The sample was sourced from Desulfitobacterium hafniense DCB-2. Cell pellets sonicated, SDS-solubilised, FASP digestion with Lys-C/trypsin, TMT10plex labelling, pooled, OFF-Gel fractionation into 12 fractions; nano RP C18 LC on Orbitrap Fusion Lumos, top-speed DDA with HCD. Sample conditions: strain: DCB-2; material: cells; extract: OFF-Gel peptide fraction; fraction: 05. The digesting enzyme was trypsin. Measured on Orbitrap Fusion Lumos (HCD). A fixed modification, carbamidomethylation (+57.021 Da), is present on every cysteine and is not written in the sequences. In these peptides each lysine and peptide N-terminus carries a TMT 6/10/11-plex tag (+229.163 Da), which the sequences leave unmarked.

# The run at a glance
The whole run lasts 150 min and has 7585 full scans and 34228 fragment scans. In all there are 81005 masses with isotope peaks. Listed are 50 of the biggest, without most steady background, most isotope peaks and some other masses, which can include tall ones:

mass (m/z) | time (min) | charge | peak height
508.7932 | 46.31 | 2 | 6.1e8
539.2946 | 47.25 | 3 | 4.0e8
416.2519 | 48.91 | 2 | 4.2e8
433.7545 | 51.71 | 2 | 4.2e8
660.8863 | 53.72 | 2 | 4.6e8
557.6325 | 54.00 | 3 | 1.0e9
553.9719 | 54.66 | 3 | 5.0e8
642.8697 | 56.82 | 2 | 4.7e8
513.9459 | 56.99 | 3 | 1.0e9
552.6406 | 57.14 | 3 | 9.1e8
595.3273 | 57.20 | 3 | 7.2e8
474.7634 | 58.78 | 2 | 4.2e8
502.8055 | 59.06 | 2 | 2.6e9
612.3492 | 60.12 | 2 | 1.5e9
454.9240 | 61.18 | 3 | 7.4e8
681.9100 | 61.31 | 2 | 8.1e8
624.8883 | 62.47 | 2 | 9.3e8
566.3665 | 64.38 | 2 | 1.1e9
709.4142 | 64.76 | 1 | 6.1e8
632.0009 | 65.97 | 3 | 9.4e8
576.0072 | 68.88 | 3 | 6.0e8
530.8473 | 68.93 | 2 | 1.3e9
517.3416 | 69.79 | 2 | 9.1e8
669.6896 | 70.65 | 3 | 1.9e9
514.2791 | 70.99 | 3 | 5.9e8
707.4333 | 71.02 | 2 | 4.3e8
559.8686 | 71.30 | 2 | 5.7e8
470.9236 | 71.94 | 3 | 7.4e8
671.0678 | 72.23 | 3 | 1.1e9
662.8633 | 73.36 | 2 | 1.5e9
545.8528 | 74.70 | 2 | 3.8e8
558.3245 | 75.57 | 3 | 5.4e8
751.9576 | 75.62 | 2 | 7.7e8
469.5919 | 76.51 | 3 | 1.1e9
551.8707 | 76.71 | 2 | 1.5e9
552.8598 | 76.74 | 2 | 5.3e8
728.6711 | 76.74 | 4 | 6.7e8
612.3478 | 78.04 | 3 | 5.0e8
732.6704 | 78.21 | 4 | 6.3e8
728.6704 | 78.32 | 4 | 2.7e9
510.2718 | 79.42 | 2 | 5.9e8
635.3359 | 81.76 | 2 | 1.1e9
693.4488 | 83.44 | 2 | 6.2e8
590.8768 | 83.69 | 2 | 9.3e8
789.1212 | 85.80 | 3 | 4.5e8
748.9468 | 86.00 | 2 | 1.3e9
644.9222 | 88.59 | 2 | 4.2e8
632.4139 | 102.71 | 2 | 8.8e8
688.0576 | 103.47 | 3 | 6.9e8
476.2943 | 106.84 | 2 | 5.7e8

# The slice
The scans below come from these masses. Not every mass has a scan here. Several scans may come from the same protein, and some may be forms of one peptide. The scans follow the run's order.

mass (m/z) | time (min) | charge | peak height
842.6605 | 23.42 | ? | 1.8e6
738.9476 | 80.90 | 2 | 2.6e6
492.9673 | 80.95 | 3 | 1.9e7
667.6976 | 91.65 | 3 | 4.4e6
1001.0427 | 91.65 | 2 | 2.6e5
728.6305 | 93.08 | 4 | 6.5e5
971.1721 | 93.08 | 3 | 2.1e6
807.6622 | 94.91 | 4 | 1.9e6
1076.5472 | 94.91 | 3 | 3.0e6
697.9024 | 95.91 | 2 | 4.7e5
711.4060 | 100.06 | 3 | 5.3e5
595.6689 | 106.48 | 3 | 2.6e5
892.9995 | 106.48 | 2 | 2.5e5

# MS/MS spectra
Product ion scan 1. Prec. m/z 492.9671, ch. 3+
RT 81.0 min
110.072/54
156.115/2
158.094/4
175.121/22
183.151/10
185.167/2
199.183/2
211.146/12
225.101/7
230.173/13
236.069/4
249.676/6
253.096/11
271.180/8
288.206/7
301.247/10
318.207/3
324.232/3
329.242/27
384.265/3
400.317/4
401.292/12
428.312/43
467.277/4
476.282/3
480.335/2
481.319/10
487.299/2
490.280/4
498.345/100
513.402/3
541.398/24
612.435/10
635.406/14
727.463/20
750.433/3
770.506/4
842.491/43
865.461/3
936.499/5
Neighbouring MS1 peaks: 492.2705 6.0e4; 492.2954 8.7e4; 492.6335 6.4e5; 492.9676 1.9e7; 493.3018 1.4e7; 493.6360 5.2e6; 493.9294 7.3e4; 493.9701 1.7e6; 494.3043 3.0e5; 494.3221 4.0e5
Ion assignments: 175.121 [y1 +R] | 288.206 [y2 +L] | 401.292 [y3 +L] | 498.345 [y4 +P] | 249.676 [y4²⁺] | 635.406 [y5 +H] | 318.207 [y5²⁺] | 750.433 [y6 +D] | 865.461 [y7 +D] | 936.499 [y8 +A] | 329.242 [b1 +V] | 428.312 [b2 +V] | 541.398 [b3 +I] | 612.435 [b4 +A] | 727.463 [b5 +D] | 842.491 [b6 +D] | 490.280 [b7²⁺ +H] | 158.094 [y1-NH3] | 271.180 [y2-NH3] | 384.265 [y3-NH3] | 480.335 [y4-H2O] | 481.319 [y4-NH3] | 301.247 [a1] | 400.317 [a2] | 513.402 [a3] | 183.151 [int. PL-CO] | 211.146 [int. PL] | 225.101 [int. DH-CO] | 253.096 [int. DH] | 324.232 [int. PLL] | 110.072 [imm H] | 230.173 [tag ion]
Putative peptide: VVIADDHPLLR
Confidence: 99%

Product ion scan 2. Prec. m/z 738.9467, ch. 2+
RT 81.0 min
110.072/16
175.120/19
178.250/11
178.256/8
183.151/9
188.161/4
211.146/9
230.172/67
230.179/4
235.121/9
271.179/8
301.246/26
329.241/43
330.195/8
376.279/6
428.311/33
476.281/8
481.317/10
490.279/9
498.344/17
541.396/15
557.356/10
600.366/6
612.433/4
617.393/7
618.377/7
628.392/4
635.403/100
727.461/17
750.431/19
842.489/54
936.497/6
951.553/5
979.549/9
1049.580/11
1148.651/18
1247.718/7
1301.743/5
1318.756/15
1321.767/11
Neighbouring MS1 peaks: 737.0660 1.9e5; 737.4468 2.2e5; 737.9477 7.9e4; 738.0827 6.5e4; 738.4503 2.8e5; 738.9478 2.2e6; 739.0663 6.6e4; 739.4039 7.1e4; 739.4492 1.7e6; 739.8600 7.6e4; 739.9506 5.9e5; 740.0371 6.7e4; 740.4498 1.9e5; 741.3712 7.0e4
The same neutral mass as scan 1, at another charge and at about the same time. Shared peaks include scan 1's b5, b6, b7²⁺, y1, y4, y5, y6 and y8.
Ion assignments: 175.120 [y1 +R] | 498.344 [y4 +PLL] | 635.403 [y5 +H] | 750.431 [y6 +D] | 936.497 [y8 +AD] | 1049.580 [y9 +I] | 1148.651 [y10 +V] | 329.241 [b1 +V] | 428.311 [b2 +V] | 541.396 [b3 +I] | 612.433 [b4 +A] | 727.461 [b5 +D] | 842.489 [b6 +D] | 979.549 [b7 +H] | 490.279 [b7²⁺] | 271.179 [y2-NH3] | 481.317 [y4-NH3] | 618.377 [y5-NH3] | 301.246 [a1] | 951.553 [a7] | 183.151 [int. PL-CO] | 211.146 [int. PL] | 235.121 [int. HP] | 110.072 [imm H] | 230.172 [tag ion]
Putative peptide: VVIADDHPLLR
Confidence: 99%

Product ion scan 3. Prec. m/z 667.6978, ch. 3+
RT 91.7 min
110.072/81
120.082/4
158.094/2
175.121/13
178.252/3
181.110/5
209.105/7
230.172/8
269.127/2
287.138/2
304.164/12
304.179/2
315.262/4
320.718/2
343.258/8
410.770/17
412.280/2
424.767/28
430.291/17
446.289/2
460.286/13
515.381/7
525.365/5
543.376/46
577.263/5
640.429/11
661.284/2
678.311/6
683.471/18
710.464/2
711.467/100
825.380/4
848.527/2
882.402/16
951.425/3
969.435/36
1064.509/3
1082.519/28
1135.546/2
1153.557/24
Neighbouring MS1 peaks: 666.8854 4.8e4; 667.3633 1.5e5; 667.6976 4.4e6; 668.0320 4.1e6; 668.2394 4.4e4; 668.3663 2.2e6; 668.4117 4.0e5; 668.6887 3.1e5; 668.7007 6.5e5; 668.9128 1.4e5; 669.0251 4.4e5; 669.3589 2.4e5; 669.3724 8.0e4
Ion assignments: 175.121 [y1 +R] | 304.164 [y2 +E] | 577.263 [y5 +GSE] | 678.311 [y6 +T] | 825.380 [y7 +F] | 882.402 [y8 +G] | 969.435 [y9 +S] | 1082.519 [y10 +L] | 1153.557 [y11 +A] | 343.258 [b1 +L] | 430.291 [b2 +S] | 543.376 [b3 +L] | 640.429 [b4 +P] | 711.467 [b5 +A] | 848.527 [b6 +H] | 424.767 [b6²⁺] | 460.286 [b7²⁺ +A] | 158.094 [y1-NH3] | 287.138 [y2-NH3] | 661.284 [y6-NH3] | 951.425 [y9-H2O] | 1064.509 [y10-H2O] | 1135.546 [y11-H2O] | 412.280 [b2-H2O] | 525.365 [b3-H2O] | 315.262 [a1] | 515.381 [a3] | 683.471 [a5] | 181.110 [int. AH-CO] | 209.105 [int. AH] | 110.072 [imm H] | 120.082 [imm F] | 230.172 [tag ion]
Putative peptide: LSLPAHALSGFTGSEER
Confidence: 99%

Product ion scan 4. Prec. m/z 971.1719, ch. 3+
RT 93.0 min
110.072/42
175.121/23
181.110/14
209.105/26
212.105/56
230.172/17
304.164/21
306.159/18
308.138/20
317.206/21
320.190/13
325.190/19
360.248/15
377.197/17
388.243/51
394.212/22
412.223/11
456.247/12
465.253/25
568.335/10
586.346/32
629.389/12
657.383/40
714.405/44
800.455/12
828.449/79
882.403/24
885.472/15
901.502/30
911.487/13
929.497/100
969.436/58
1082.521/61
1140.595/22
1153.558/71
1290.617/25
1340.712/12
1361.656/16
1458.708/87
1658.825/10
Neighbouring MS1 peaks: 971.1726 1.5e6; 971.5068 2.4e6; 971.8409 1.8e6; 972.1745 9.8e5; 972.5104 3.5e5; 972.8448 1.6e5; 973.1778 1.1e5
Relative to scan 3, the neutral mass is about 910.42 Da heavier. Recurring here: scan 3's y1, y2, y8, y9, y10 and y11. Shifted by that mass: scan 3's b2 to 1340.712 (b12 here).
Ion assignments: 175.121 [y1 +R] | 304.164 [y2 +E] | 882.403 [y8] | 969.436 [y9 +S] | 1082.521 [y10 +L] | 1153.558 [y11 +A] | 1290.617 [y12 +H] | 1361.656 [y13 +A] | 1458.708 [y14 +P] | 1658.825 [y16 +SL] | 317.206 [b1 +S] | 388.243 [b2 +A] | 586.346 [b4 +PT] | 657.383 [b5 +A] | 714.405 [b6 +G] | 828.449 [b7 +N] | 929.497 [b8 +T] | 1140.595 [b10 +PN] | 1340.712 [b12 +LS] | 568.335 [b4-H2O] | 911.487 [b8-H2O] | 360.248 [a2] | 629.389 [a5] | 800.455 [a7] | 901.502 [a8] | 181.110 [int. AH-CO] | 209.105 [int. AH] | 212.105 [int. PN] | 306.159 [int. PAH] | 325.190 [int. PNL] | 377.197 [int. PAHA] | 412.223 [int. PNLS] | 110.072 [imm H] | 230.172 [tag ion]
Putative peptide: SAPTAGNTPNLSLPAHALSGFTGSEER
Confidence: 99%

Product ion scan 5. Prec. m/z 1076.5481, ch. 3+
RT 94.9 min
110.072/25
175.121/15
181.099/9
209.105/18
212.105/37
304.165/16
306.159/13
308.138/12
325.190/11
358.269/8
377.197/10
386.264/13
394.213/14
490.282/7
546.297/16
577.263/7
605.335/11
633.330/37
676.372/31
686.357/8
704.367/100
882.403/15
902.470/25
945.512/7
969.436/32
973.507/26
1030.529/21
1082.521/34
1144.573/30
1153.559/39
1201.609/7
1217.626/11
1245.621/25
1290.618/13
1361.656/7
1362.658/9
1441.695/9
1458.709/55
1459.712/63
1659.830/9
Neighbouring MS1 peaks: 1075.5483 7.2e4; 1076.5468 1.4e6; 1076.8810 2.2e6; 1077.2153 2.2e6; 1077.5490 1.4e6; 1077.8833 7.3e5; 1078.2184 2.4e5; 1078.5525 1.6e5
Relative to scan 4, the neutral mass is about 316.13 Da heavier. Shared peaks include that scan's y2, y8, y9, y10, y11, y12, y13 and y14. Shifted by that mass: that scan's b1 to 633.330 (b4 here), b2 to 704.367 (b5 here), b4 to 902.470 (b7 here), b5 to 973.507 (b8 here), b6 to 1030.529 (b9 here).
Ion assignments: 175.121 [y1 +R] | 304.165 [y2 +E] | 577.263 [y5 +GSE] | 882.403 [y8 +GFT] | 969.436 [y9 +S] | 1082.521 [y10 +L] | 1153.559 [y11 +A] | 1290.618 [y12 +H] | 1361.656 [y13 +A] | 1458.709 [y14 +P] | 386.264 [b2 +GV] | 546.297 [b3 +C] | 633.330 [b4 +S] | 704.367 [b5 +A] | 902.470 [b7 +PT] | 973.507 [b8 +A] | 1030.529 [b9 +G] | 1144.573 [b10 +N] | 1245.621 [b11 +T] | 1441.695 [y14-NH3] | 686.357 [b5-H2O] | 358.269 [a2] | 605.335 [a4] | 676.372 [a5] | 945.512 [a8] | 1217.626 [a11] | 209.105 [int. AH] | 212.105 [int. PN] | 306.159 [int. PAH] | 325.190 [int. PNL] | 377.197 [int. PAHA] | 490.282 [int. PAHAL] | 110.072 [imm H] | 1362.658 [y13 isotope] | 1459.712 [y14 isotope]
Putative peptide: GVCSAPTAGNTPNLSLPAHALSGFTGSEER
Confidence: 99%

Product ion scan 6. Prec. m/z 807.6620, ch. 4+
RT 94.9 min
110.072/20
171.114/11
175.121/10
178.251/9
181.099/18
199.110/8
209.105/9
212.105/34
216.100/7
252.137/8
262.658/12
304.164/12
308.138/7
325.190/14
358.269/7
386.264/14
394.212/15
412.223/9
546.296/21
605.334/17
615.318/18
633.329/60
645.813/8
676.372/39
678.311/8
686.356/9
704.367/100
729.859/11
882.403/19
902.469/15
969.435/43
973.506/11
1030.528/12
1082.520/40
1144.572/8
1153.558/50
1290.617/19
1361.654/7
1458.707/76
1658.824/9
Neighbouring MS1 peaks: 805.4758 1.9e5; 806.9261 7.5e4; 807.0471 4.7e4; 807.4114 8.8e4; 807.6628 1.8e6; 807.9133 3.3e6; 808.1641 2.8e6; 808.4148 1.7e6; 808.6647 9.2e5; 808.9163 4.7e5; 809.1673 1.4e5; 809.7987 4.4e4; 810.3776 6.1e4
Same neutral mass as scan 5, at another charge and at about the same time. The peaks in common include that scan's y2, y8, y9, y10, y11, y12, y13 and y14.
Ion assignments: 175.121 [y1 +R] | 304.164 [y2 +E] | 678.311 [y6] | 882.403 [y8 +GF] | 969.435 [y9 +S] | 1082.520 [y10 +L] | 1153.558 [y11 +A] | 1290.617 [y12 +H] | 645.813 [y12²⁺] | 1361.654 [y13 +A] | 1458.707 [y14 +P] | 729.859 [y14²⁺] | 1658.824 [y16 +SL] | 386.264 [b2 +GV] | 546.296 [b3 +C] | 633.329 [b4 +S] | 704.367 [b5 +A] | 902.469 [b7 +PT] | 973.506 [b8 +A] | 1030.528 [b9 +G] | 1144.572 [b10 +N] | 615.318 [b4-H2O] | 686.356 [b5-H2O] | 358.269 [a2] | 605.334 [a4] | 676.372 [a5] | 171.114 [int. PT-CO] | 181.099 [int. PT-H2O] | 199.110 [int. PT] | 209.105 [int. AH] | 212.105 [int. PN] | 216.100 [int. NT] | 325.190 [int. PNL] | 412.223 [int. PNLS] | 110.072 [imm H]
Putative peptide: GVCSAPTAGNTPNLSLPAHALSGFTGSEER
Confidence: 99%

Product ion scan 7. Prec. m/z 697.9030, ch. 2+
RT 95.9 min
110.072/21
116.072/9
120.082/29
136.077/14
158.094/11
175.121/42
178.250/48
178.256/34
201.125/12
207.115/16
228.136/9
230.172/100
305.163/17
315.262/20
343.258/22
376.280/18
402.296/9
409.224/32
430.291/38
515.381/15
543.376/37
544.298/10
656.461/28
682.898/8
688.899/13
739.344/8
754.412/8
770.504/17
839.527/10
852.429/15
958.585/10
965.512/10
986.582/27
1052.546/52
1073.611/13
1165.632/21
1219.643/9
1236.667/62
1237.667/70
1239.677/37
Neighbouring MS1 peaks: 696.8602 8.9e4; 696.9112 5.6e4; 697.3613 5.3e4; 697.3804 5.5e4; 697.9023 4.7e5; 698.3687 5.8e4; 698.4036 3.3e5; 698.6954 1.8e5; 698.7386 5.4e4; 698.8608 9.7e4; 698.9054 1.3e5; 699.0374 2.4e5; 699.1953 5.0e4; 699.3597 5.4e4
Ion assignments: 175.121 [y1 +R] | 409.224 [y3 +SF] | 739.344 [y6 +NSE] | 852.429 [y7 +L] | 965.512 [y8 +I] | 1052.546 [y9 +S] | 343.258 [b1 +L] | 430.291 [b2 +S] | 543.376 [b3 +I] | 656.461 [b4 +L] | 770.504 [b5 +N] | 986.582 [b7 +SE] | 1073.611 [b8 +S] | 158.094 [y1-NH3] | 305.163 [y2-NH3] | 839.527 [b6-H2O] | 315.262 [a1] | 402.296 [a2] | 515.381 [a3] | 958.585 [a7] | 688.899 [precursor-H2O²⁺] | 201.125 [int. SI] | 228.136 [int. LN] | 120.082 [imm F] | 230.172 [tag ion]
Putative peptide: LSILNSESFR
Confidence: 99%

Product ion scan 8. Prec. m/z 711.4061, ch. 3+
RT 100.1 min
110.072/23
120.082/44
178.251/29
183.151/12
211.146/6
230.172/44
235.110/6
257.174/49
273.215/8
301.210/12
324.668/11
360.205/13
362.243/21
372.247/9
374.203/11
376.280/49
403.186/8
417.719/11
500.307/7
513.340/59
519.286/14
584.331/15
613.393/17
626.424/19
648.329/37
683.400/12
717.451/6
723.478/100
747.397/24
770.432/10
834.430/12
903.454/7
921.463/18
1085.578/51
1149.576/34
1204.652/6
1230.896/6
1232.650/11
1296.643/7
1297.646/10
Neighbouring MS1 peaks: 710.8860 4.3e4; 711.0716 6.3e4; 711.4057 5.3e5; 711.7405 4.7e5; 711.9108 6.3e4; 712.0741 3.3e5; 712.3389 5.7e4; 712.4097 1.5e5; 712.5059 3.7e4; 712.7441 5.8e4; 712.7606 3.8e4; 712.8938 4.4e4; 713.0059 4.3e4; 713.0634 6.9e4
Ion assignments: 376.280 [y1 +K] | 513.340 [y2 +H] | 257.174 [y2²⁺] | 626.424 [y3 +L] | 723.478 [y4 +P] | 362.243 [y4²⁺] | 301.210 [b1 +A] | 372.247 [b2 +A] | 519.286 [b3 +M[Oxidation]] | 648.329 [b4 +Q[Deamidated]] | 747.397 [b5 +V] | 834.430 [b6 +S] | 921.463 [b7 +S] | 1149.576 [b9 +LD] | 1296.643 [b10 +F] | 584.331 [b4-CH4SO] | 683.400 [b5-CH4SO] | 770.432 [b6-CH4SO] | 903.454 [b7-H2O] | 1085.578 [b9-CH4SO] | 1232.650 [b10-CH4SO] | 273.215 [a1] | 183.151 [int. IP-CO] | 211.146 [int. IP] | 403.186 [int. Q[Deamidated]VSS] | 110.072 [imm H] | 120.082 [imm F] | 230.172 [tag ion] | 1297.646 [b10 isotope]
Putative peptide: AAM[Oxidation]Q[Deamidated]VSSLDFIPLHK
Confidence: 99%

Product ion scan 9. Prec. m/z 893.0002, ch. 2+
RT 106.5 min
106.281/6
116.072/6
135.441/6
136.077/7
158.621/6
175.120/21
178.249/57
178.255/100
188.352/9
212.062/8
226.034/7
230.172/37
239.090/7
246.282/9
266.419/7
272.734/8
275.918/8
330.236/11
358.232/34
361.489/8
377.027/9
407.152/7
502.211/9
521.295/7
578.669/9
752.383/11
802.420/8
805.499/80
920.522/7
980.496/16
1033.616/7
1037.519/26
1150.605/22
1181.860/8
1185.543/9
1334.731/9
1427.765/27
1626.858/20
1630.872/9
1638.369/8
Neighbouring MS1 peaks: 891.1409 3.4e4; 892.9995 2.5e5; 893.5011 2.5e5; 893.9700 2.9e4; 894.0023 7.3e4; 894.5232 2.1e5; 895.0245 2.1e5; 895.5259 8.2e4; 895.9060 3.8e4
Ion assignments: 175.120 [y1 +R] | 805.499 [y7] | 920.522 [y8 +D] | 1033.616 [y9 +I] | 1427.765 [y13] | 358.232 [b1 +Q] | 521.295 [b2 +Y] | 752.383 [b5 +SGS] | 980.496 [b7 +ID] | 1037.519 [b8 +G] | 1150.605 [b9 +L] | 1334.731 [b11 +IA] | 330.236 [a1] | 136.077 [imm Y] | 230.172 [tag ion]
Putative peptide: QYSGSIDGLIALYR
Confidence: 99%

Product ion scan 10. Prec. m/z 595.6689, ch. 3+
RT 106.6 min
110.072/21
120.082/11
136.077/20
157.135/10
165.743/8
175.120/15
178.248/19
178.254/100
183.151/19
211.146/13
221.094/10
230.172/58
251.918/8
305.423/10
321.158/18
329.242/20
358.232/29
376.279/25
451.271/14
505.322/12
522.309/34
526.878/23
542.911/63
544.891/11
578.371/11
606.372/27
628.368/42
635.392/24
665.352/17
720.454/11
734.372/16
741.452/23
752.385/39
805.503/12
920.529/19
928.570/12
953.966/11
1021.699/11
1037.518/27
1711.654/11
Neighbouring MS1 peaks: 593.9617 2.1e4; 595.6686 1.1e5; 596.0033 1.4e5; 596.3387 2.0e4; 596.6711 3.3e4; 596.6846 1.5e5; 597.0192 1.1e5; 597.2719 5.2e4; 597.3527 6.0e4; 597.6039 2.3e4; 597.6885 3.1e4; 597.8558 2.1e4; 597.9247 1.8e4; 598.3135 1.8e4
The same neutral mass as scan 9, in a different charge state and at about the same time. Shared peaks include scan 9's b1, b5, b8, y1, y7 and y8.
Ion assignments: 175.120 [y1 +R] | 451.271 [y3 +LY] | 522.309 [y4 +A] | 635.392 [y5 +I] | 805.503 [y7 +GL] | 920.529 [y8 +D] | 358.232 [b1 +Q] | 665.352 [b4 +YSG] | 752.385 [b5 +S] | 1037.518 [b8 +IDG] | 321.158 [y2-NH3] | 734.372 [b5-H2O] | 136.077 [imm Y] | 230.172 [tag ion]
Putative peptide: QYSGSIDGLIALYR
Confidence: 99%

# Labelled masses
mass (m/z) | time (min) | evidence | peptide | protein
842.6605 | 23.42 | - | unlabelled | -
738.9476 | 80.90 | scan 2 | VVIADDHPLLR | Stage 0 sporulation protein A homolog (B8FX94)
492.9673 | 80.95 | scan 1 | VVIADDHPLLR | Stage 0 sporulation protein A homolog (B8FX94)
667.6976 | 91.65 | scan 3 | LSLPAHALSGFTGSEER | DNA binding domain protein, excisionase family (B8FWR4)
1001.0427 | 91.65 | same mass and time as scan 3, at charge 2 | LSLPAHALSGFTGSEER | DNA binding domain protein, excisionase family (B8FWR4)
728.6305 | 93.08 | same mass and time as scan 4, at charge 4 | SAPTAGNTPNLSLPAHALSGFTGSEER | DNA binding domain protein, excisionase family (B8FWR4)
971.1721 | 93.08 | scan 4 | SAPTAGNTPNLSLPAHALSGFTGSEER | DNA binding domain protein, excisionase family (B8FWR4)
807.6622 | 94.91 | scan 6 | GVCSAPTAGNTPNLSLPAHALSGFTGSEER | DNA binding domain protein, excisionase family (B8FWR4)
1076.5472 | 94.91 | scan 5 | GVCSAPTAGNTPNLSLPAHALSGFTGSEER | DNA binding domain protein, excisionase family (B8FWR4)
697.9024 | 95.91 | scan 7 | LSILNSESFR | DNA binding domain protein, excisionase family (B8FWR4)
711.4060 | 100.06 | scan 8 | AAM[Oxidation]Q[Deamidated]VSSLDFIPLHK | DNA binding domain protein, excisionase family (B8FWR4)
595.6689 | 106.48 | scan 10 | QYSGSIDGLIALYR | DNA binding domain protein, excisionase family (B8FWR4)
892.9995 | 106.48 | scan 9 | QYSGSIDGLIALYR | DNA binding domain protein, excisionase family (B8FWR4)

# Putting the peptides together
- Scans 3, 4, 5, 6, 7, 8, 9 and 10: 6 peptides of DNA binding domain protein, excisionase family (Dhaf_4561, B8FWR4). These scans cover residues 56-85, 132-145, 270-284 and 305-314 of its 335 residues.